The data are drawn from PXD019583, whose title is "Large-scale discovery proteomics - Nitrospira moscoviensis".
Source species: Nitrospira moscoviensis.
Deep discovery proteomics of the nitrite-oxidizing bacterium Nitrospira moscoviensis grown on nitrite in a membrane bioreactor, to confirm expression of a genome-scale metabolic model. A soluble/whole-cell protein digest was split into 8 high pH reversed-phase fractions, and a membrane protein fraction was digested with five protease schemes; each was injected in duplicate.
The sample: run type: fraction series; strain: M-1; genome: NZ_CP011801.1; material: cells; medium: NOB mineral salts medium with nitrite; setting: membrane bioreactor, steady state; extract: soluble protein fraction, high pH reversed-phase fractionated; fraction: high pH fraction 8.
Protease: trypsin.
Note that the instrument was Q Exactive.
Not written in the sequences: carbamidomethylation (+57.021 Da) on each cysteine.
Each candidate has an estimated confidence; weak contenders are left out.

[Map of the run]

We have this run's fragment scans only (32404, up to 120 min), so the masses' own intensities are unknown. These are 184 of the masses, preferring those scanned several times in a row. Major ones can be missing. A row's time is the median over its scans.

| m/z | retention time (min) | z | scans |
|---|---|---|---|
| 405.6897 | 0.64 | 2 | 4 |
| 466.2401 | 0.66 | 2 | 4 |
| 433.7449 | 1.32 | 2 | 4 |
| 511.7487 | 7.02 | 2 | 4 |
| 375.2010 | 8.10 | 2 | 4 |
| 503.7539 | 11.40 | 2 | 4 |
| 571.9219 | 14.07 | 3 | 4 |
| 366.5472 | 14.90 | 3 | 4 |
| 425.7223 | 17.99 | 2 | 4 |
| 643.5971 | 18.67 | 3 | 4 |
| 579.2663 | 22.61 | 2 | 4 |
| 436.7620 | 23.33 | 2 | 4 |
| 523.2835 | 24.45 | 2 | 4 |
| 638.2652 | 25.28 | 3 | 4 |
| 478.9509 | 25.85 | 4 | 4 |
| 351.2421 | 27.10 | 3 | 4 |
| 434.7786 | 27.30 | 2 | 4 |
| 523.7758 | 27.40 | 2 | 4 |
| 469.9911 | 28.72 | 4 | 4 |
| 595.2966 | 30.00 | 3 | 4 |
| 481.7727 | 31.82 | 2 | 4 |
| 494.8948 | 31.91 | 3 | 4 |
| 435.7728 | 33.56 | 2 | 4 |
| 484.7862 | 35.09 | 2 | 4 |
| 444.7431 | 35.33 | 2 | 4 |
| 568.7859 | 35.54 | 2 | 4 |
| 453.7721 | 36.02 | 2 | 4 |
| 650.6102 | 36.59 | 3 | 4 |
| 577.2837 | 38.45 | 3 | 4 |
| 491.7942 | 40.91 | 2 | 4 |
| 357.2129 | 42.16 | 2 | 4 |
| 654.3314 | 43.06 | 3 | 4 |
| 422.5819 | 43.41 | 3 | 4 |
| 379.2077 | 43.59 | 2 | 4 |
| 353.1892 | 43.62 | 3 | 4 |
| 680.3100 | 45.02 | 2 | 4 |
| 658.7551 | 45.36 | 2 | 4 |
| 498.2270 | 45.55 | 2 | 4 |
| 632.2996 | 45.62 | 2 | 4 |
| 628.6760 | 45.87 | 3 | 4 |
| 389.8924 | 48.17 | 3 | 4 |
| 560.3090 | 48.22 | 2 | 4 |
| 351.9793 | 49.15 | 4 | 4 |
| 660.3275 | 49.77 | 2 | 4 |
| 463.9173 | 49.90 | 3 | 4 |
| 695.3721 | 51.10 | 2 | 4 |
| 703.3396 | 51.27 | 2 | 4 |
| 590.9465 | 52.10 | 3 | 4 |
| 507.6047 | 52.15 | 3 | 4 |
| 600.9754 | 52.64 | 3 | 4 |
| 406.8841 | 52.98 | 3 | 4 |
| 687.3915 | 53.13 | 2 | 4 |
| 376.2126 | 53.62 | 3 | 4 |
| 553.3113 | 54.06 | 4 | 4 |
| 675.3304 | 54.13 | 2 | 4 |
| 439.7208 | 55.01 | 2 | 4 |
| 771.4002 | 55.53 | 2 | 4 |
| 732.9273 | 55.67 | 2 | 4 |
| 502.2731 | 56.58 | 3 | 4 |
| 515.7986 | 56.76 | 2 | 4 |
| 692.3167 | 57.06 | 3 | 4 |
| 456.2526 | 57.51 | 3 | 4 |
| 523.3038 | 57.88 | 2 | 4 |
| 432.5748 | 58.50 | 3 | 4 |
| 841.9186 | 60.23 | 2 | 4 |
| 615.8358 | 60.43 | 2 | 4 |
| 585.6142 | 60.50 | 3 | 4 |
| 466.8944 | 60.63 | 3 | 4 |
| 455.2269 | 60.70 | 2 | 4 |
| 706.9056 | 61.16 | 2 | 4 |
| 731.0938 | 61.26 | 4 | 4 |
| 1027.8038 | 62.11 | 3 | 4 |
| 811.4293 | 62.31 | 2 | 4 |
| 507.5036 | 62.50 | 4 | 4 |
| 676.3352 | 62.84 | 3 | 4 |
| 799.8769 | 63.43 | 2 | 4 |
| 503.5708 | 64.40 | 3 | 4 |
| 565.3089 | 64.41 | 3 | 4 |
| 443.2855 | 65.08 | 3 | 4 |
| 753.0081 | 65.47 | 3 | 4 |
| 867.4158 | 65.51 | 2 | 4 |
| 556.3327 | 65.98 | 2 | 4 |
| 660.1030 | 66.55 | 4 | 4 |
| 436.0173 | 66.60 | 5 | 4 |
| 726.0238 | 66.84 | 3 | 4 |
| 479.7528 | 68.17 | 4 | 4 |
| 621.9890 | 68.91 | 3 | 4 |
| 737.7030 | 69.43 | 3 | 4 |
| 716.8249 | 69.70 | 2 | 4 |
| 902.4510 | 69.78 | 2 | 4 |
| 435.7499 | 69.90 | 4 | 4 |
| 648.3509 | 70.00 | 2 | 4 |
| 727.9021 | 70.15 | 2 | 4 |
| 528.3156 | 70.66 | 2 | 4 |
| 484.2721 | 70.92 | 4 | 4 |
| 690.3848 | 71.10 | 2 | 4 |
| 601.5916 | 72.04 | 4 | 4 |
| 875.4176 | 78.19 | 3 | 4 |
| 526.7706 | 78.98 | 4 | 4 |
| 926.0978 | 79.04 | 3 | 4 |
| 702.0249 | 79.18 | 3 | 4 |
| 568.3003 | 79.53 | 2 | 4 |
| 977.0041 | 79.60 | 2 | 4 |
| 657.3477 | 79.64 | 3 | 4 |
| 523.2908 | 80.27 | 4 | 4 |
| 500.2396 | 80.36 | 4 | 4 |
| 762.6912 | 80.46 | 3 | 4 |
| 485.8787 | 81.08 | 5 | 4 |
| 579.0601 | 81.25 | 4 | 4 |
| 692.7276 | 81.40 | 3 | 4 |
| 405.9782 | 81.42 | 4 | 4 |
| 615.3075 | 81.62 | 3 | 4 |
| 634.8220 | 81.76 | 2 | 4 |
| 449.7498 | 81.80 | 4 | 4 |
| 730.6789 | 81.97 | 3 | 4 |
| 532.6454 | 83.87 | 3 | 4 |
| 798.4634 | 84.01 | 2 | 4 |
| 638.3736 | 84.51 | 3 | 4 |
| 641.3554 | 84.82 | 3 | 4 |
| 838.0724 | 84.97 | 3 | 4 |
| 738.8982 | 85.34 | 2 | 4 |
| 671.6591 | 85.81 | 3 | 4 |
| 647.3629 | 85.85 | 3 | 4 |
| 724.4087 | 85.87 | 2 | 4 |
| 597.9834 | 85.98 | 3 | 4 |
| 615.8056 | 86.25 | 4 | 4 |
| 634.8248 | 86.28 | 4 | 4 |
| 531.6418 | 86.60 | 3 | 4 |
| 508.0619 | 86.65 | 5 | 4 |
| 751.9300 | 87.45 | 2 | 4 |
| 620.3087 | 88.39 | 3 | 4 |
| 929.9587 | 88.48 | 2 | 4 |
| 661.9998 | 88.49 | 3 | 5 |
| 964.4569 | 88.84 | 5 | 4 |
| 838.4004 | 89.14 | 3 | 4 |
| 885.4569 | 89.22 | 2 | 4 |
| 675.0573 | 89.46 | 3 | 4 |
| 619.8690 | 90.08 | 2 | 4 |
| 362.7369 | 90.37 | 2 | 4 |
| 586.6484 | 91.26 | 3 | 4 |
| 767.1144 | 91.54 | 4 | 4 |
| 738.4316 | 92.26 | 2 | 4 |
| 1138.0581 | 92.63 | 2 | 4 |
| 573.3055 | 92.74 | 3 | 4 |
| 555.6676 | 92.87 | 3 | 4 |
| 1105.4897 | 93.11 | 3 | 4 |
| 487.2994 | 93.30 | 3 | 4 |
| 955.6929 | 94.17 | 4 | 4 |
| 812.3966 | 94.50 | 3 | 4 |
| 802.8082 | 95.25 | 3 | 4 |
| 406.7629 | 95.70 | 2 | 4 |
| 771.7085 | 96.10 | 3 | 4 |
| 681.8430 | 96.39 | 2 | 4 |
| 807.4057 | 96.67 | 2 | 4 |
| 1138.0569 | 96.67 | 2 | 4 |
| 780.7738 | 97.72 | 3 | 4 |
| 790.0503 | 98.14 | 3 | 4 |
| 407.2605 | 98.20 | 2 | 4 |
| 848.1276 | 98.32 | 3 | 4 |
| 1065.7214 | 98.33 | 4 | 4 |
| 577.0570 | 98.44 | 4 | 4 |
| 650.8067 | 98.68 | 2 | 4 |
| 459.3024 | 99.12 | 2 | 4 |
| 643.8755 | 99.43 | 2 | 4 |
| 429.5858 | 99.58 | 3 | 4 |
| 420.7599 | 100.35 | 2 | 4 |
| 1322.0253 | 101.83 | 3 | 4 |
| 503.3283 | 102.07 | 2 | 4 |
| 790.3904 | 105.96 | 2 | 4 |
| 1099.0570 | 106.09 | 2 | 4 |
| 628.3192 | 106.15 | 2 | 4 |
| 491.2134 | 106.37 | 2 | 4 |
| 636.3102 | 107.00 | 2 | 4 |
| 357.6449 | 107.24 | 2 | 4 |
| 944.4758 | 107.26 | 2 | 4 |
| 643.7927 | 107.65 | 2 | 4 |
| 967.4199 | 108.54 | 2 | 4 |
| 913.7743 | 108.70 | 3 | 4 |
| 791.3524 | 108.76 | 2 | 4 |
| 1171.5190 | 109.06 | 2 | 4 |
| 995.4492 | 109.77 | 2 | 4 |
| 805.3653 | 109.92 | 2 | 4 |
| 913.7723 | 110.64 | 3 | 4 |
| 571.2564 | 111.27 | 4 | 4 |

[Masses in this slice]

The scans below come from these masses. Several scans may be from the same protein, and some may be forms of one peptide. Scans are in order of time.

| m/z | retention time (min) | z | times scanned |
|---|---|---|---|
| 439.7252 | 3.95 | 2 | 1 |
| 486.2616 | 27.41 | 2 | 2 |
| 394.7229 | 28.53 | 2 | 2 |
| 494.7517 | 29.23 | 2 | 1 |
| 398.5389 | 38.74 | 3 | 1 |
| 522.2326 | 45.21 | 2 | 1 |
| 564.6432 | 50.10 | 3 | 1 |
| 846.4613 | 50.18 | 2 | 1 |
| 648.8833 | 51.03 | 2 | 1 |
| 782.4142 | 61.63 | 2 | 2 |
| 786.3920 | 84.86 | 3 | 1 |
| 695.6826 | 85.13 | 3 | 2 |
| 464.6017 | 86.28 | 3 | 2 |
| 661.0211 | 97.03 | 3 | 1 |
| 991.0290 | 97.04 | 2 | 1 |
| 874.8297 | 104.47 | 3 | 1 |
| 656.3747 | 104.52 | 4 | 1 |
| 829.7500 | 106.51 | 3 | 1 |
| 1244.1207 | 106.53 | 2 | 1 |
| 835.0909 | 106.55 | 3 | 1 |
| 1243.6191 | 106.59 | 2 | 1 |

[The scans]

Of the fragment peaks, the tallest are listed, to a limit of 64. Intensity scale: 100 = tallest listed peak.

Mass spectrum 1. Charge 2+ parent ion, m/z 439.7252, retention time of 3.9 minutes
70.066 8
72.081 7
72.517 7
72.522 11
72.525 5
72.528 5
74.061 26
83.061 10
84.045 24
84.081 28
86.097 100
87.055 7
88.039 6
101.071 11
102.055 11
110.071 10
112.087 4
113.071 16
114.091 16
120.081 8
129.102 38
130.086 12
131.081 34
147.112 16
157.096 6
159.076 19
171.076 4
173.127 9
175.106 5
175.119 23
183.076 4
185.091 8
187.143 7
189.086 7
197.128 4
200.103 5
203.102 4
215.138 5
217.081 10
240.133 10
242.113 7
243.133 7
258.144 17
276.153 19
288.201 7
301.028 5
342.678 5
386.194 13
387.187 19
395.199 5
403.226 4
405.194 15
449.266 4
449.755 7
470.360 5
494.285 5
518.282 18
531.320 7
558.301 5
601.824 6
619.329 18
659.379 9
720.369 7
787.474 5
Interpreted peaks: 147.112 = y1 +K | 276.153 = y2 +E | 405.194 = y3 +E | 518.282 = y4 +I | 619.329 = y5 +T | 720.369 = y6 +T | 159.076 = b2 +AS | 129.102 = y1-H2O | 130.086 = y1-NH3 | 258.144 = y2-H2O | 387.187 = y3-H2O | 395.199 = y7-H2O 2+ | 242.113 = b3-H2O | 131.081 = a2 | 74.061 = immonium T | 84.045 = immonium E-H2O | 84.081 = immonium K-NH3 | 86.097 = immonium L/I | 102.055 = immonium E
Likeliest peptide: ASTTIEEK
Confidence in the match: secure, 99%
From: Protein-export membrane protein SecF (secF, A0A0K2GGR1)

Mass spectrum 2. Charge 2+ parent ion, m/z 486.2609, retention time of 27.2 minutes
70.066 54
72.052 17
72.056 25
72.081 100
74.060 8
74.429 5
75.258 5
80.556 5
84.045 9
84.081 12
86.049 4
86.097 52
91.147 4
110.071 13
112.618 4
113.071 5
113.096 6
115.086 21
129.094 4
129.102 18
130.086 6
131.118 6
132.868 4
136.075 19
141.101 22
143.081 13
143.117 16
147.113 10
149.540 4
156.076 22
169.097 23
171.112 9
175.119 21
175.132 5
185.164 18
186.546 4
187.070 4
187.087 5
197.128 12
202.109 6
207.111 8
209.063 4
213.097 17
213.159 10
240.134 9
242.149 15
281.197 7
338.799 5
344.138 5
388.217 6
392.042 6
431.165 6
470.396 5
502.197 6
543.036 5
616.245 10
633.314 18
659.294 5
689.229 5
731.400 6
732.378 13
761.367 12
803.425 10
Interpreted peaks: 175.119 = y1 +R | 633.314 = y5 | 803.425 = y7 +AV | 169.097 = b2 +AP | 240.134 = b3 +A | 141.101 = a2 | 143.117 = int AV-CO | 171.112 = int AV | 70.066 = immonium P | 72.081 = immonium V | 74.060 = immonium T | 84.045 = immonium E-H2O | 86.097 = immonium L/I
Likeliest peptide: APAVTELDR
Confidence in the match: secure, 98%
From: asparagine synthase (glutamine-hydrolyzing) (NITMOv2_3390, A0A0K2GGN6)

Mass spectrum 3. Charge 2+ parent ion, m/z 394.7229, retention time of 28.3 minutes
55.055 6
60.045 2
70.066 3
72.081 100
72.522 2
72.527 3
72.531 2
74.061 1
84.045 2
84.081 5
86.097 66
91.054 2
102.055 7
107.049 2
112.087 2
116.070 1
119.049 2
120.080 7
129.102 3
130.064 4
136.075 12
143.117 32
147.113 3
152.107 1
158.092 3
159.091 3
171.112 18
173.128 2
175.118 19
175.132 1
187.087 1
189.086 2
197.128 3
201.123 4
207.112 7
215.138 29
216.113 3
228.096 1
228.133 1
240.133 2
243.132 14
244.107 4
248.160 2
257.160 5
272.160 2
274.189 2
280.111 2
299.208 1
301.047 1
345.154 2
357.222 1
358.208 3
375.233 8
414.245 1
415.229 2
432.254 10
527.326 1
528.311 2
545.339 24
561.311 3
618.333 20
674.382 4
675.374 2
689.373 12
Interpreted peaks: 175.118 = y1 +R | 274.189 = y2 +V | 375.233 = y3 +T | 561.311 = y4 +W | 618.333 = y5 +G | 689.373 = y6 +A | 171.112 = b2 +VA | 228.133 = b3 +G | 158.092 = y1-NH3 | 257.160 = y2-NH3 | 357.222 = y3-H2O | 358.208 = y3-NH3 | 143.117 = a2 | 173.128 = int TV-CO | 201.123 = int TV | 216.113 = int GW-CO | 244.107 = int GW | 345.154 = int GWT | 72.081 = immonium V | 74.061 = immonium T | 112.087 = immonium R-NH3 | 159.091 = immonium W
Likeliest peptide: VAGWTVR
Confidence in the match: secure, 99%
From: Ribonuclease VapC (vapC, A0A0K2GGQ0)

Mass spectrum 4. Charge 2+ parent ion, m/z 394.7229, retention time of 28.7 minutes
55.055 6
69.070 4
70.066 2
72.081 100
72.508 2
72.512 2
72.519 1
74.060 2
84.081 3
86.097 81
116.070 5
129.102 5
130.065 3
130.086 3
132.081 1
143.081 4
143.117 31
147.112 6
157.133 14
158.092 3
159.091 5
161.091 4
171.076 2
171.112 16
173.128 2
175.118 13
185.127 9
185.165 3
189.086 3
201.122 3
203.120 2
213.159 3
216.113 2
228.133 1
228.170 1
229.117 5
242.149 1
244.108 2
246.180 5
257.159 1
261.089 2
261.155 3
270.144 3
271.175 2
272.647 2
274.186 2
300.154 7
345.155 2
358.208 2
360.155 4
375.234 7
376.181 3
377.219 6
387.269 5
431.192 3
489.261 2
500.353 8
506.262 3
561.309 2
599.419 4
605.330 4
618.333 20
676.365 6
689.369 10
Same precursor as scan 3 and at about the same time. Shared peaks include scan 3's b2, b3, y1, y2, y3, y4, y5 and y6.
Interpreted peaks: 175.118 = y1 +R | 274.186 = y2 +V | 375.234 = y3 +T | 561.309 = y4 +W | 618.333 = y5 +G | 689.369 = y6 +A | 171.112 = b2 +VA | 228.133 = b3 +G | 158.092 = y1-NH3 | 257.159 = y2-NH3 | 358.208 = y3-NH3 | 272.647 = y4-NH3 2+ | 143.117 = a2 | 173.128 = int TV-CO | 201.122 = int TV | 216.113 = int GW-CO | 244.108 = int GW | 345.155 = int GWT | 72.081 = immonium V | 74.060 = immonium T | 159.091 = immonium W
Likeliest peptide: VAGWTVR
Confidence in the match: secure, 99%
From: Ribonuclease VapC (vapC, A0A0K2GGQ0)
Looks chimeric with: IAVEMVK/2 at m/z 395.23, with 147.112 = y1 | 185.127 = b2 | 246.180 = y2 | 377.219 = y3 | 506.262 = y4 | 605.330 = y5 | 676.365 = y6

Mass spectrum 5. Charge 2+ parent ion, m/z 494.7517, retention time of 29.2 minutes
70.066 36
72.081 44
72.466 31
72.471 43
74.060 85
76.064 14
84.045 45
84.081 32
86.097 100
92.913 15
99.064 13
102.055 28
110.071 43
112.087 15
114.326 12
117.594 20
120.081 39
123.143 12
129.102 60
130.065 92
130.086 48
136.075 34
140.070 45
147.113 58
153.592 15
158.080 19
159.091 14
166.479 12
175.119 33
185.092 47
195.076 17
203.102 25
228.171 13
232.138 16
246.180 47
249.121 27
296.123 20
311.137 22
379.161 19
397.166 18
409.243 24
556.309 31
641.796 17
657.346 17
Interpreted peaks: 147.113 = y1 +K | 246.180 = y2 +V | 409.243 = y3 +Y | 556.309 = y4 +F | 129.102 = y1-H2O | 130.086 = y1-NH3 | 228.171 = y2-H2O | 102.055 = a1 | 203.102 = a2 | 72.081 = immonium V | 74.060 = immonium T | 84.045 = immonium E-H2O | 84.081 = immonium K-NH3 | 120.081 = immonium F | 136.075 = immonium Y
Likeliest peptide: ETTTFYVK
Confidence in the match: secure, 98%
From: Putative zinc protease YmxG (ymxG, A0A0K2GIT6)

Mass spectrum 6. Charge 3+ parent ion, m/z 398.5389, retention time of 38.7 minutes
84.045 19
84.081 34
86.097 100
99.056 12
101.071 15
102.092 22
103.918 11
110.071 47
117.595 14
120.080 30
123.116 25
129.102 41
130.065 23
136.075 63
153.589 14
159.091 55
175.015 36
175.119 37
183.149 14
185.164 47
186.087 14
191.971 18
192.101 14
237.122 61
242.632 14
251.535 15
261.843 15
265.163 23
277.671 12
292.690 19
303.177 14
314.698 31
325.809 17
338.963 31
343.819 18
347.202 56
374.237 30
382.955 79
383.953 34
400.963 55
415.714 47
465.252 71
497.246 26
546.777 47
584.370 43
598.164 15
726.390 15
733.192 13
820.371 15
Interpreted peaks: 314.698 = y5 2+ | 465.252 = y7 2+ +WD | 546.777 = y8 2+ +Y | 726.390 = y6-NH3 | 237.122 = a2 | 136.075 = immonium Y | 159.091 = immonium W
Likeliest peptide: TYWDRRPTV
Confidence in the match: favoured, 75%
From: asparagine synthase (glutamine-hydrolyzing) (NITMOv2_3390, A0A0K2GGN6), if the peptide is right

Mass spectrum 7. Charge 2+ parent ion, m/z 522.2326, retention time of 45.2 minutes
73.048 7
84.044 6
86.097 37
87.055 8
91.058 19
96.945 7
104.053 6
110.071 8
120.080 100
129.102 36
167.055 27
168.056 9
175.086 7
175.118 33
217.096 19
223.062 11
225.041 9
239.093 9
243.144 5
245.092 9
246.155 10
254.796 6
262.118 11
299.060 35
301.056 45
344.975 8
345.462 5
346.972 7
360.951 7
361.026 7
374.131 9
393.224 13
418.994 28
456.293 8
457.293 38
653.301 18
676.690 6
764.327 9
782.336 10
Interpreted peaks: 175.118 = y1 +R | 246.155 = y2 +A | 393.224 = y3 +F | 653.301 = y5 +ME | 782.336 = y6 +E | 262.118 = b2 +FN | 764.327 = y6-H2O | 245.092 = b2-NH3 | 374.131 = b3-NH3 | 84.044 = immonium E-H2O | 87.055 = immonium N | 104.053 = immonium M | 120.080 = immonium F
Likeliest peptide: FNEMEFAR
Confidence in the match: secure, 99%
From: asparagine synthase (glutamine-hydrolyzing) (NITMOv2_3390, A0A0K2GGN6)

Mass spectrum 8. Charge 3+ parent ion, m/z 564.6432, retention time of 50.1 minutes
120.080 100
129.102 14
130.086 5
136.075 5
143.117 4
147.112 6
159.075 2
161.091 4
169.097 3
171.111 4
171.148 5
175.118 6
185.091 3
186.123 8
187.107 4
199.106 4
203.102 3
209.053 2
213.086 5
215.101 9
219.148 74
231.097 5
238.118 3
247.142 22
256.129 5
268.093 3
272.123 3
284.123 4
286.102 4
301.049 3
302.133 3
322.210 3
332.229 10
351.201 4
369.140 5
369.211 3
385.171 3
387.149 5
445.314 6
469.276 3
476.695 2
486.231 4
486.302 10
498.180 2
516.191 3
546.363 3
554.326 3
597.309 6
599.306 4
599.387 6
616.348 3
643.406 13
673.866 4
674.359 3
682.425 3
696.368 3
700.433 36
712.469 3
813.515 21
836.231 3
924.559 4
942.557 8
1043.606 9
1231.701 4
Interpreted peaks: 147.112 = y1 +K | 332.229 = y3 +GK | 445.314 = y4 +I | 546.363 = y5 +T | 643.406 = y6 +P | 322.210 = y6 2+ | 700.433 = y7 +G | 813.515 = y8 +I | 942.557 = y9 +E | 1043.606 = y10 +T | 1231.701 = y12 +ST | 616.348 = y12 2+ | 673.866 = y13 2+ +D | 247.142 = b2 +FV | 129.102 = y1-H2O | 130.086 = y1-NH3 | 682.425 = y7-H2O | 924.559 = y9-H2O | 219.148 = a2 | 143.117 = int IG-CO | 171.111 = int IG | 185.091 = int TT-H2O | 186.123 = int GK | 187.107 = int VD-CO | 199.106 = int PT | 203.102 = int TT | 213.086 = int TE-H2O | 215.101 = int VD | 231.097 = int TE | 238.118 = int GPT-H2O | 256.129 = int GPT | 284.123 = int VDS-H2O | 302.133 = int VDS | 369.211 = int IGPT | 120.080 = immonium F
Likeliest peptide: FVVDSTTEIGPTIGKK
Confidence in the match: secure, 99%
From: Protein-export membrane protein SecF (secF, A0A0K2GGR1)

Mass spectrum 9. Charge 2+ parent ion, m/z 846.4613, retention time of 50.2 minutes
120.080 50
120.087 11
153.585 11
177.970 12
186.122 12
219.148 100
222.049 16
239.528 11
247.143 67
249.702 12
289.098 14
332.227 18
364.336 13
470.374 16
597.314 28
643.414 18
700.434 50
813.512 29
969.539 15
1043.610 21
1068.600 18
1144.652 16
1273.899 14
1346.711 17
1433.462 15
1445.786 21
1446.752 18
Same neutral mass as scan 8, in a different charge state and at about the same time. Recurring here: scan 8's b2, y3, y6, y7, y8 and y10.
Interpreted peaks: 332.227 = y3 +GKK | 643.414 = y6 +PTI | 700.434 = y7 +G | 813.512 = y8 +I | 1043.610 = y10 +TE | 1144.652 = y11 +T | 1346.711 = y13 +DS | 1445.786 = y14 +V | 247.143 = b2 +FV | 219.148 = a2 | 186.122 = int GK | 120.080 = immonium F
Likeliest peptide: FVVDSTTEIGPTIGKK
Confidence in the match: secure, 99%
From: Protein-export membrane protein SecF (secF, A0A0K2GGR1)

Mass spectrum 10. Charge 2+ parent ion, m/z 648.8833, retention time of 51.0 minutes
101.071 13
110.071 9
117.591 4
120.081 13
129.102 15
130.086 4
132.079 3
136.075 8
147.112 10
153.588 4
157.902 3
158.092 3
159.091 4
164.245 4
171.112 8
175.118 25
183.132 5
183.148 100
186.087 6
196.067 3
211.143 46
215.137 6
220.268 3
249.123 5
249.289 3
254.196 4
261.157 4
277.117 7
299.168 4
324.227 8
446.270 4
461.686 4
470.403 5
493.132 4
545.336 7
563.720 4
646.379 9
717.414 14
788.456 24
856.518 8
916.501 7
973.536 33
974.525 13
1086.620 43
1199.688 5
Interpreted peaks: 175.118 = y1 +R | 446.270 = y4 +SAI | 545.336 = y5 +V | 646.379 = y6 +T | 717.414 = y7 +A | 788.456 = y8 +A | 916.501 = y9 +Q | 973.536 = y10 +G | 1086.620 = y11 +L | 1199.688 = y12 +I | 211.143 = b2 +PI | 324.227 = b3 +L | 158.092 = y1-NH3 | 183.148 = a2 | 171.112 = int LG | 186.087 = int GQ | 299.168 = int LGQ | 101.071 = immonium Q
Likeliest peptide: PILGQAATVSAIR
Confidence in the match: secure, 99%
From: Putative zinc protease YmxG (ymxG, A0A0K2GIT6)

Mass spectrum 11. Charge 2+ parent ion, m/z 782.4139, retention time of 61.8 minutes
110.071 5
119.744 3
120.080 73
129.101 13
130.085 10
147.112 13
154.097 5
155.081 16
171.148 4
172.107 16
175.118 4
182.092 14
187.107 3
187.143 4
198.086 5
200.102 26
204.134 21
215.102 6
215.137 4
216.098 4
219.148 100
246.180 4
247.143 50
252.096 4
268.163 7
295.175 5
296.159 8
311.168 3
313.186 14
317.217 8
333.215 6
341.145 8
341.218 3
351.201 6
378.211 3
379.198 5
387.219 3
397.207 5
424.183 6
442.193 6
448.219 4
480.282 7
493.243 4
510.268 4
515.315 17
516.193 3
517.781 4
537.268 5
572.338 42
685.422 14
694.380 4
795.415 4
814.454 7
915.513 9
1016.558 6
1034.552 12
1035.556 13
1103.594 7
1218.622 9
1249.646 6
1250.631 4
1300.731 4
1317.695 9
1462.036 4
Relative to scan 8, the neutral mass is about 128.09 Da lighter. Recurring here: that scan's b2 and y1. Moved by the same mass: that scan's y3 to 204.134 (y2 here), y4 to 317.217 (y3 here), y6 to 515.315 (y5 here), y7 to 572.338 (y6 here), y8 to 685.422 (y7 here).
Interpreted peaks: 147.112 = y1 +K | 204.134 = y2 +G | 317.217 = y3 +I | 515.315 = y5 +PT | 572.338 = y6 +G | 685.422 = y7 +I | 915.513 = y9 +TE | 1016.558 = y10 +T | 1103.594 = y11 +S | 1218.622 = y12 +D | 1317.695 = y13 +V | 247.143 = b2 +FV | 129.101 = y1-H2O | 130.085 = y1-NH3 | 187.107 = y2-NH3 | 219.148 = a2 | 155.081 = int GP | 187.143 = int TI-CO | 215.102 = int VD | 215.137 = int TI | 268.163 = int IGP | 397.207 = int EIGP | 120.080 = immonium F
Likeliest peptide: FVVDSTTEIGPTIGK
Confidence in the match: secure, 99%
From: Protein-export membrane protein SecF (secF, A0A0K2GGR1)

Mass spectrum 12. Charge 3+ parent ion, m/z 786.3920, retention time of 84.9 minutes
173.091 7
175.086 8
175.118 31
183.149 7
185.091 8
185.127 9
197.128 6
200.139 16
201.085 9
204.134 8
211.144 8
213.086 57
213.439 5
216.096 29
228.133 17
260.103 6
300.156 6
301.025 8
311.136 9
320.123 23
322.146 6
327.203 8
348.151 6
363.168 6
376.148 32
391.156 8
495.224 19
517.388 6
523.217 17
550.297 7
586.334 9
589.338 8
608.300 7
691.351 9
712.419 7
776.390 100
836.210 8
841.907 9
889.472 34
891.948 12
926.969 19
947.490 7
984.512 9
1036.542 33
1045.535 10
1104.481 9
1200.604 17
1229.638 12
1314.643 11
Interpreted peaks: 175.118 = y1 +R | 589.338 = y5 | 691.351 = y12 2+ | 841.907 = y14 2+ +WD | 926.969 = y16 2+ +AV | 320.123 = b3 +GDF | 391.156 = b4 +A
Likeliest peptide: GDFAIAVWDGREEALHVVTDR at M+1
Confidence in the match: probable, 85%
From: asparagine synthase (glutamine-hydrolyzing) (NITMOv2_3390, A0A0K2GGN6)

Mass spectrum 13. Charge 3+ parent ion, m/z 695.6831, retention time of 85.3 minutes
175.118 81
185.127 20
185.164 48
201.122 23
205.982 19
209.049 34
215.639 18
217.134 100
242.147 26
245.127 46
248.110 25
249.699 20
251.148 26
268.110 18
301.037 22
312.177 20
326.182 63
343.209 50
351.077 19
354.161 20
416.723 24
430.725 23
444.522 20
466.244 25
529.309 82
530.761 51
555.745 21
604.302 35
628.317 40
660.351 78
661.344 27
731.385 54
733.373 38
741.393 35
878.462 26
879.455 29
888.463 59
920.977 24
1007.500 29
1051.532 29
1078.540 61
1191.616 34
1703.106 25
Interpreted peaks: 175.118 = y1 +R | 343.209 = y3 +PA | 529.309 = y5 +SV | 660.351 = y6 +M | 731.385 = y7 +A | 878.462 = y8 +F | 1191.616 = y11 +LAE | 733.373 = y13 2+ +HH | 920.977 = y16 2+ +FLD | 245.127 = b2 +FP | 1007.500 = b8 | 1078.540 = b9 +A | 604.302 = b10 2+ +E | 326.182 = y3-NH3 | 430.725 = y8-H2O 2+ | 530.761 = b9-H2O 2+ | 217.134 = a2 | 185.127 = int LA | 251.148 = int HL
Likeliest peptide: FPFLDHHLAEFAMSVPAR
Confidence in the match: secure, 99%
From: asparagine synthase (glutamine-hydrolyzing) (NITMOv2_3390, A0A0K2GGN6)

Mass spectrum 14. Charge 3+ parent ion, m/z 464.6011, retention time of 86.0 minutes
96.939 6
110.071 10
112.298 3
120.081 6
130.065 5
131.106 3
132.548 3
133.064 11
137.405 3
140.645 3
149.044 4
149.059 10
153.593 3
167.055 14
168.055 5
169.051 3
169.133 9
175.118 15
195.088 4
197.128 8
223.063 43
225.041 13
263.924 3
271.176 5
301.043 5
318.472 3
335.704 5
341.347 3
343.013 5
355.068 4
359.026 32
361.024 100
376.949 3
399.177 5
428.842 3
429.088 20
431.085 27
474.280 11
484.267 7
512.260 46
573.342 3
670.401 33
Interpreted peaks: 175.118 = y1 +R | 474.280 = y3 +WL | 670.401 = y5 +PV | 335.704 = y5 2+ | 195.088 = b2 +HG | 399.177 = b4 +FG | 512.260 = b5 +L | 271.176 = y2-NH3 | 484.267 = a5 | 110.071 = immonium H | 120.081 = immonium F
Likeliest peptide: HGFGLPIPVWLR
Confidence in the match: secure, 99%
From: asparagine synthase (glutamine-hydrolyzing) (NITMOv2_3390, A0A0K2GGN6)

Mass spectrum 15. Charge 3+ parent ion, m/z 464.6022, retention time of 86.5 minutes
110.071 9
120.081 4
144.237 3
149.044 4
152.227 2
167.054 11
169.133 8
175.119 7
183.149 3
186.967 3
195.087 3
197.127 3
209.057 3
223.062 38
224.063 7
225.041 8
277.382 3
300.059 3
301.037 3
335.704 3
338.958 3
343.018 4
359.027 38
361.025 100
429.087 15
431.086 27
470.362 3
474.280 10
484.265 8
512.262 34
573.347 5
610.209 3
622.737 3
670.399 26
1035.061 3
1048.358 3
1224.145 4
Same precursor as scan 14. Recurring here: scan 14's b2, b5, y1, y3, y5 and y5 2+.
Interpreted peaks: 175.119 = y1 +R | 474.280 = y3 +WL | 573.347 = y4 +V | 670.399 = y5 +P | 335.704 = y5 2+ | 195.087 = b2 +HG | 512.262 = b5 +FGL | 484.265 = a5 | 110.071 = immonium H | 120.081 = immonium F
Likeliest peptide: HGFGLPIPVWLR
Confidence in the match: secure, 99%
From: asparagine synthase (glutamine-hydrolyzing) (NITMOv2_3390, A0A0K2GGN6)

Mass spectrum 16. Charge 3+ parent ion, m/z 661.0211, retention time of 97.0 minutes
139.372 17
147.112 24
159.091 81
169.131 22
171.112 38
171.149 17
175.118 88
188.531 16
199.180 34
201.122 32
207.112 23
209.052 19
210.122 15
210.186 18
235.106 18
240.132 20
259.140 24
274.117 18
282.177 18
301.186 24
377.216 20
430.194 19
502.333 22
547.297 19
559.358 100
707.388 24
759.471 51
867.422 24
Interpreted peaks: 175.118 = y1 +R | 502.333 = y4 +LLT | 559.358 = y5 +G | 759.471 = y7 +VT | 171.112 = b2 +IG | 259.140 = y2-NH3 | 240.132 = b3-H2O | 201.122 = int LS | 207.112 = int SF-CO | 235.106 = int SF
Likeliest peptide: IGSFLSGGIDSSTVTGLLTR
Confidence in the match: probable, 90%
From: asparagine synthase (glutamine-hydrolyzing) (NITMOv2_3390, A0A0K2GGN6)

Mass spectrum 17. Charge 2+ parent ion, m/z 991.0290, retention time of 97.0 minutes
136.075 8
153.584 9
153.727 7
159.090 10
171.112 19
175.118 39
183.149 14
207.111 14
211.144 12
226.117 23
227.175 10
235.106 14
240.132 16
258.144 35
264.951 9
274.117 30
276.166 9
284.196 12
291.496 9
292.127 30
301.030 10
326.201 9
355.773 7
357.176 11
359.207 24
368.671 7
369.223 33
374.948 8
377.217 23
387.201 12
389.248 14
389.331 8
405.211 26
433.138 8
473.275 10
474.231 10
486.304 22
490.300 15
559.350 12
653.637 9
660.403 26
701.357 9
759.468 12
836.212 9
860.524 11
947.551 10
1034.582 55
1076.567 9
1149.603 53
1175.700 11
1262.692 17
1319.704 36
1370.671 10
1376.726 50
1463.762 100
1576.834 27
Same neutral mass as scan 16, at another charge and at about the same time. Shared peaks include scan 16's b2, y1, y5 and y7.
Interpreted peaks: 175.118 = y1 +R | 276.166 = y2 +T | 389.248 = y3 +L | 559.350 = y5 +GL | 660.403 = y6 +T | 759.468 = y7 +V | 860.524 = y8 +T | 947.551 = y9 +S | 1034.582 = y10 +S | 1149.603 = y11 +D | 1262.692 = y12 +I | 1319.704 = y13 +G | 1376.726 = y14 +G | 1463.762 = y15 +S | 1576.834 = y16 +L | 171.112 = b2 +IG | 258.144 = b3 +S | 405.211 = b4 +F | 240.132 = b3-H2O | 387.201 = b4-H2O | 701.357 = b8-H2O | 377.217 = a4 | 207.111 = int SF-CO | 227.175 = int LL | 235.106 = int SF | 274.117 = int GSF-H2O | 284.196 = int GLL | 292.127 = int GSF
Likeliest peptide: IGSFLSGGIDSSTVTGLLTR
Confidence in the match: secure, 99%
From: asparagine synthase (glutamine-hydrolyzing) (NITMOv2_3390, A0A0K2GGN6)

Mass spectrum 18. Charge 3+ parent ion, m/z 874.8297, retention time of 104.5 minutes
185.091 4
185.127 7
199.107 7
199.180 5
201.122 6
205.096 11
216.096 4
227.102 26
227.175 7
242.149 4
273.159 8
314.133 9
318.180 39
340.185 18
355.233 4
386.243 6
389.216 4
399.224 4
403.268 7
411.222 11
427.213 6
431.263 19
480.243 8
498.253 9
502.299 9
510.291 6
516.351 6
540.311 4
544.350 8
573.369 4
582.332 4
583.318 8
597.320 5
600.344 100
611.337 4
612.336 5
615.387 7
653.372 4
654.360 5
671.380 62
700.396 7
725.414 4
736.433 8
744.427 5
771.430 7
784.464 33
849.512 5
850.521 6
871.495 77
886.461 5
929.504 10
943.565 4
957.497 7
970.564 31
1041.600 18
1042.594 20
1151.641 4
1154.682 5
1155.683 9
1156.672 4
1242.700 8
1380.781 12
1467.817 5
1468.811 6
Interpreted peaks: 600.344 = y6 | 671.380 = y7 +A | 784.464 = y8 +L | 871.495 = y9 +S | 970.564 = y10 +V | 1041.600 = y11 +A | 1154.682 = y12 +L | 1380.781 = y14 +PE | 1467.817 = y15 +S | 205.096 = b2 +GF | 318.180 = b3 +L | 431.263 = b4 +L | 544.350 = b5 +L | 615.387 = b6 +A | 744.427 = b7 +E | 929.504 = b9 +QG | 1042.594 = b10 +I | 1155.683 = b11 +L | 1242.700 = b12 +S | 1468.811 = b14 +PE | 582.332 = y6-H2O | 583.318 = y6-NH3 | 653.372 = y7-H2O | 654.360 = y7-NH3 | 403.268 = a4 | 516.351 = a5 | 185.091 = int SP | 185.127 = int LA | 199.107 = int PE-CO | 199.180 = int LL-CO | 201.122 = int LS | 216.096 = int SAG | 227.102 = int PE | 227.175 = int LL | 242.149 = int AGL | 314.133 = int SPE | 340.185 = int PEL | 411.222 = int PELA | 427.213 = int LSPE | 510.291 = int PELAV | 597.320 = int PELAVS
Likeliest peptide: GFLLLAEQGILSPELAVSLAPSAGLR
Confidence in the match: secure, 99%
From: DUF86 domain-containing protein (NITMOv2_2742, A0A0K2GEW4)

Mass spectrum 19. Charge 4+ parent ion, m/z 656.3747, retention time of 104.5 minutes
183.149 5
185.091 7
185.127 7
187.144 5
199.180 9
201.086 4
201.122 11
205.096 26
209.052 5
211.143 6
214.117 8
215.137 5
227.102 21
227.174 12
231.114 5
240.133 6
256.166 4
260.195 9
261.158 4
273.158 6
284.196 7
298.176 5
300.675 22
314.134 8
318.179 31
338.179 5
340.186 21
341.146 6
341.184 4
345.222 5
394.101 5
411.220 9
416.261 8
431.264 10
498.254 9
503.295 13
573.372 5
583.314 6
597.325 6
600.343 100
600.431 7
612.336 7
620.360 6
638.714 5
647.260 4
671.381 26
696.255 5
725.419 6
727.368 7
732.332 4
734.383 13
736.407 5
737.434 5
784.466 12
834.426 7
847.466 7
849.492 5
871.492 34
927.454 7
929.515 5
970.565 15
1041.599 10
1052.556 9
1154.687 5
Same neutral mass as scan 18, in a different charge state and at about the same time. Shared peaks include that scan's b9, y6, y7, y8, y9, y10, y11 and y12.
Interpreted peaks: 345.222 = y3 +GLR | 416.261 = y4 +A | 503.295 = y5 +S | 600.343 = y6 +P | 300.675 = y6 2+ | 671.381 = y7 +A | 784.466 = y8 +L | 871.492 = y9 +S | 970.565 = y10 +V | 1041.599 = y11 +A | 1154.687 = y12 +L | 205.096 = b2 +GF | 318.179 = b3 +L | 431.264 = b4 +L | 929.515 = b9 | 583.314 = y6-NH3 | 185.091 = int SP | 185.127 = int LA | 199.180 = int LL-CO | 201.086 = int AE | 201.122 = int LS | 227.102 = int PE | 227.174 = int LL | 261.158 = int FL | 284.196 = int GIL | 298.176 = int LSP | 314.134 = int SPE | 340.186 = int PEL | 411.220 = int PELA | 597.325 = int PELAVS
Likeliest peptide: GFLLLAEQGILSPELAVSLAPSAGLR
Confidence in the match: secure, 99%
From: DUF86 domain-containing protein (NITMOv2_2742, A0A0K2GEW4)

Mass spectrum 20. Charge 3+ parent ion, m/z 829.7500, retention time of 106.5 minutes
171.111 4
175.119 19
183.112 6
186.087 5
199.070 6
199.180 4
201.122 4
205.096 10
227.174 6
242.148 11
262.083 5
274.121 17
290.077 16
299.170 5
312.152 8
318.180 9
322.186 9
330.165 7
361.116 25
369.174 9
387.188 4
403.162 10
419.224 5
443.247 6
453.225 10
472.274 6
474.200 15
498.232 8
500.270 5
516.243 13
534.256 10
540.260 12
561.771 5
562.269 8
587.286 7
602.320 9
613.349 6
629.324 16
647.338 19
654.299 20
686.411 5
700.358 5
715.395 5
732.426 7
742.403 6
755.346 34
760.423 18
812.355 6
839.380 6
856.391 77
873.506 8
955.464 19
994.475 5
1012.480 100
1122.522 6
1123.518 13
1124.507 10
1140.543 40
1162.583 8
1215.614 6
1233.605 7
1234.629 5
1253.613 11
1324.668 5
Interpreted peaks: 175.119 = y1 +R | 322.186 = y2 +F | 453.225 = y3 +M | 540.260 = y4 +S | 654.299 = y5 +N | 755.346 = y6 +T | 856.391 = y7 +T | 955.464 = y8 +V | 1012.480 = y9 +G | 1140.543 = y10 +Q | 1253.613 = y11 +L | 1324.668 = y12 +A | 205.096 = b2 +FG | 318.180 = b3 +L | 419.224 = b4 +T | 534.256 = b5 +D | 647.338 = b6 +L | 760.423 = b7 +I | 873.506 = b8 +L | 1162.583 = b10 +CE | 1233.605 = b11 +A | 369.174 = y6-H2O 2+ | 839.380 = y7-NH3 | 994.475 = y9-H2O | 498.232 = y9-NH3 2+ | 1122.522 = y10-H2O | 1123.518 = y10-NH3 | 561.771 = y10-H2O 2+ | 562.269 = y10-NH3 2+ | 516.243 = b5-H2O | 629.324 = b6-H2O | 742.403 = b7-H2O | 1215.614 = b11-H2O | 732.426 = a7 | 171.111 = int GL | 183.112 = int VT-H2O | 186.087 = int QG | 199.180 = int LI-CO | 201.122 = int VT | 227.174 = int LI | 242.148 = int LQ | 262.083 = int CE-CO | 274.121 = int LC | 290.077 = int CE | 299.170 = int LQG | 312.152 = int LTD-H2O | 330.165 = int LTD | 361.116 = int CEA | 387.188 = int GLTD | 403.162 = int LCE | 443.247 = int LTDL | 474.200 = int LCEA
Likeliest peptide: FGLTDLILCEALQGVTTNSMFR at M+1
Confidence in the match: secure, 99%
From: Ribonuclease VapC (vapC, A0A0K2GGQ0)

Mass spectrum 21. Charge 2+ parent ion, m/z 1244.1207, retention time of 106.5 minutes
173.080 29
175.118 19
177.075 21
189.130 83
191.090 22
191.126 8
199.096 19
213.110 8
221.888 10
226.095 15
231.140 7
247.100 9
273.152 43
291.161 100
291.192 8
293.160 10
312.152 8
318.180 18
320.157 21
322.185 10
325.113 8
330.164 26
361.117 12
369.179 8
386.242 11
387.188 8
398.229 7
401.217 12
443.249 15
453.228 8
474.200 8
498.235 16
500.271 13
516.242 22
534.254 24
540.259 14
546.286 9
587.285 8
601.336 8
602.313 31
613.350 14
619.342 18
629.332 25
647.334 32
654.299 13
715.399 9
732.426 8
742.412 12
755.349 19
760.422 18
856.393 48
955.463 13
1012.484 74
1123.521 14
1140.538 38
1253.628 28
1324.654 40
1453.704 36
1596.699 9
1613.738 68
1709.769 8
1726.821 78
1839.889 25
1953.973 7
Interpreted peaks: 175.118 = y1 +R | 322.185 = y2 +F | 453.228 = y3 +M | 540.259 = y4 +S | 654.299 = y5 +N | 755.349 = y6 +T | 856.393 = y7 +T | 955.463 = y8 +V | 1012.484 = y9 +G | 1140.538 = y10 +Q | 1253.628 = y11 +L | 1324.654 = y12 +A | 1453.704 = y13 +E | 1613.738 = y14 +C | 1726.821 = y15 +L | 1839.889 = y16 +I | 318.180 = b3 +FGL | 534.254 = b5 +TD | 647.334 = b6 +L | 760.422 = b7 +I | 1123.521 = y10-NH3 | 1596.699 = y14-NH3 | 1709.769 = y15-NH3 | 401.217 = b4-H2O | 516.242 = b5-H2O | 629.332 = b6-H2O | 742.412 = b7-H2O | 619.342 = a6 | 732.426 = a7 | 312.152 = int LTD-H2O | 330.164 = int LTD | 361.117 = int CEA | 387.188 = int GLTD | 443.249 = int LTDL | 474.200 = int LCEA
Likeliest peptide: FGLTDLILCEALQGVTTNSMFR at M+1
Confidence in the match: secure, 99%
From: Ribonuclease VapC (vapC, A0A0K2GGQ0)

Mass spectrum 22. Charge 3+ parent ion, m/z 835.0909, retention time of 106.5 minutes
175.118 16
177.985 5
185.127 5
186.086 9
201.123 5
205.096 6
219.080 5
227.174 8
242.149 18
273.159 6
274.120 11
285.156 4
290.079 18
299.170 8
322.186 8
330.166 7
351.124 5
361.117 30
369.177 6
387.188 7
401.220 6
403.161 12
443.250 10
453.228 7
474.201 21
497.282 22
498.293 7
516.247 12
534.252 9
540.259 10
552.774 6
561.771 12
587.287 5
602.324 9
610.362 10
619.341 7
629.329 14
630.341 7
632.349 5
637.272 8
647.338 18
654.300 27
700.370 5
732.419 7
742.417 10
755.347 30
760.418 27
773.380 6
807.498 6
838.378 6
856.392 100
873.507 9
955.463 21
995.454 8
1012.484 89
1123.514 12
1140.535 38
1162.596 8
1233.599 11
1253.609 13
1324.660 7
Interpreted peaks: 175.118 = y1 +R | 322.186 = y2 +F | 205.096 = b2 +FG | 534.252 = b5 +LTD | 647.338 = b6 +L | 760.418 = b7 +I | 873.507 = b8 +L | 1233.599 = b11 +CEA | 401.220 = b4-H2O | 516.247 = b5-H2O | 629.329 = b6-H2O | 742.417 = b7-H2O | 619.341 = a6
Likeliest peptide: FGLTDLILCEALQGVTTNSM[Oxidation]FR at M+1
Confidence in the match: favoured, 80%
Runners-up: FGLTDLILCEALQGVTTN[Deamidated]SM[Oxidation]FR, outside chance, 5%
The extra dalton could be deamidation or an isotope peak.
From: Ribonuclease VapC (vapC, A0A0K2GGQ0)

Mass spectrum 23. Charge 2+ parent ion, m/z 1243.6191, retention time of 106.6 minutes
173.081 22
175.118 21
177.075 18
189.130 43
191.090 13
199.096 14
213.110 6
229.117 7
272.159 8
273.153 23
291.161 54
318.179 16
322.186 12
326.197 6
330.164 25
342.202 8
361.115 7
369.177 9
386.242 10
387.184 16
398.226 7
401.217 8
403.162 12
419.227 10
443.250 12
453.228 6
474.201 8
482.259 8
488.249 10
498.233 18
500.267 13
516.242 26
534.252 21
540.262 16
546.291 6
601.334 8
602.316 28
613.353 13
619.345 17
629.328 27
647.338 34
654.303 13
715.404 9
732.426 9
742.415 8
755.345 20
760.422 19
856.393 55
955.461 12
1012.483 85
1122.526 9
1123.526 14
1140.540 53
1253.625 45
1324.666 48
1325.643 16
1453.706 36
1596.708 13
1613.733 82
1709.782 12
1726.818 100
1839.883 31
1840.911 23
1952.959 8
Interpreted peaks: 175.118 = y1 +R | 322.186 = y2 +F | 453.228 = y3 +M | 540.262 = y4 +S | 654.303 = y5 +N | 755.345 = y6 +T | 856.393 = y7 +T | 955.461 = y8 +V | 1012.483 = y9 +G | 1140.540 = y10 +Q | 1253.625 = y11 +L | 1324.666 = y12 +A | 1453.706 = y13 +E | 1613.733 = y14 +C | 1726.818 = y15 +L | 1839.883 = y16 +I | 318.179 = b3 +FGL | 419.227 = b4 +T | 534.252 = b5 +D | 647.338 = b6 +L | 760.422 = b7 +I | 1122.526 = y10-H2O | 1123.526 = y10-NH3 | 1596.708 = y14-NH3 | 1709.782 = y15-NH3 | 401.217 = b4-H2O | 516.242 = b5-H2O | 629.328 = b6-H2O | 742.415 = b7-H2O | 619.345 = a6 | 732.426 = a7 | 229.117 = int DL | 272.159 = int GLT | 330.164 = int LTD | 342.202 = int DLI | 361.115 = int CEA | 387.184 = int GLTD | 403.162 = int LCE | 443.250 = int LTDL | 474.201 = int LCEA
Likeliest peptide: FGLTDLILCEALQGVTTNSMFR
Confidence in the match: secure, 99%
From: Ribonuclease VapC (vapC, A0A0K2GGQ0)

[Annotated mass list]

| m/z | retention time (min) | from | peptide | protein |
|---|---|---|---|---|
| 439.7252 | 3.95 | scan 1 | ASTTIEEK | secF |
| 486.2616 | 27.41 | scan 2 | APAVTELDR | asparagine synthase (glutamine-hydrolyzing) (A0A0K2GGN6) |
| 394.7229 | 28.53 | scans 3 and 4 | VAGWTVR | vapC |
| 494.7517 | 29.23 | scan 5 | ETTTFYVK | ymxG |
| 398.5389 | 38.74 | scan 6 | TYWDRRPTV (uncertain) | asparagine synthase (glutamine-hydrolyzing) (A0A0K2GGN6), if the peptide is right |
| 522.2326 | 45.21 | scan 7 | FNEMEFAR | asparagine synthase (glutamine-hydrolyzing) (A0A0K2GGN6) |
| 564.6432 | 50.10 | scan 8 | FVVDSTTEIGPTIGKK | secF |
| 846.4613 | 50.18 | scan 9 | FVVDSTTEIGPTIGKK | secF |
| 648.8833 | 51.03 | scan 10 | PILGQAATVSAIR | ymxG |
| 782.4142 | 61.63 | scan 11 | FVVDSTTEIGPTIGK | secF |
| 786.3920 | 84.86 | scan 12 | GDFAIAVWDGREEALHVVTDR at M+1 | asparagine synthase (glutamine-hydrolyzing) (A0A0K2GGN6) |
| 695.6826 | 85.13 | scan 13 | FPFLDHHLAEFAMSVPAR | asparagine synthase (glutamine-hydrolyzing) (A0A0K2GGN6) |
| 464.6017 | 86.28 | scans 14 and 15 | HGFGLPIPVWLR | asparagine synthase (glutamine-hydrolyzing) (A0A0K2GGN6) |
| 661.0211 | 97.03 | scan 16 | IGSFLSGGIDSSTVTGLLTR | asparagine synthase (glutamine-hydrolyzing) (A0A0K2GGN6) |
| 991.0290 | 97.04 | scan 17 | IGSFLSGGIDSSTVTGLLTR | asparagine synthase (glutamine-hydrolyzing) (A0A0K2GGN6) |
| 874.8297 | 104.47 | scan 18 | GFLLLAEQGILSPELAVSLAPSAGLR | DUF86 domain-containing protein (A0A0K2GEW4) |
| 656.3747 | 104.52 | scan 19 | GFLLLAEQGILSPELAVSLAPSAGLR | DUF86 domain-containing protein (A0A0K2GEW4) |
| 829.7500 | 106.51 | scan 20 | FGLTDLILCEALQGVTTNSMFR at M+1 | vapC |
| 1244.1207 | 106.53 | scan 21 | FGLTDLILCEALQGVTTNSMFR at M+1 | vapC |
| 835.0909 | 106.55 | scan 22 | FGLTDLILCEALQGVTTNSM[Oxidation]FR at M+1 (uncertain) | vapC |
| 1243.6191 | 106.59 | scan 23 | FGLTDLILCEALQGVTTNSMFR | vapC |

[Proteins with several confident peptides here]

- Scans 1, 8, 9 and 11: 3 peptides of Protein-export membrane protein SecF (secF, A0A0K2GGR1). These scans cover residues 96-103 and 121-136 of its 305 residues.
- Scans 2, 7, 12, 13, 14, 15, 16 and 17: 6 peptides of asparagine synthase (glutamine-hydrolyzing) (NITMOv2_3390, A0A0K2GGN6). These scans cover residues 110-130, 250-269, 287-294, 463-471, 502-519 and 549-560 of its 628 residues. Scan 6 may belong here too.
- Scans 3, 4, 20, 21, 22 and 23: 2 peptides of Ribonuclease VapC (vapC, A0A0K2GGQ0). These scans cover residues 33-54 and 86-92 of its 131 residues.
- Scans 5 and 10: 2 peptides of Putative zinc protease YmxG (ymxG, A0A0K2GIT6). These scans cover residues 82-89 and 155-167 of its 417 residues.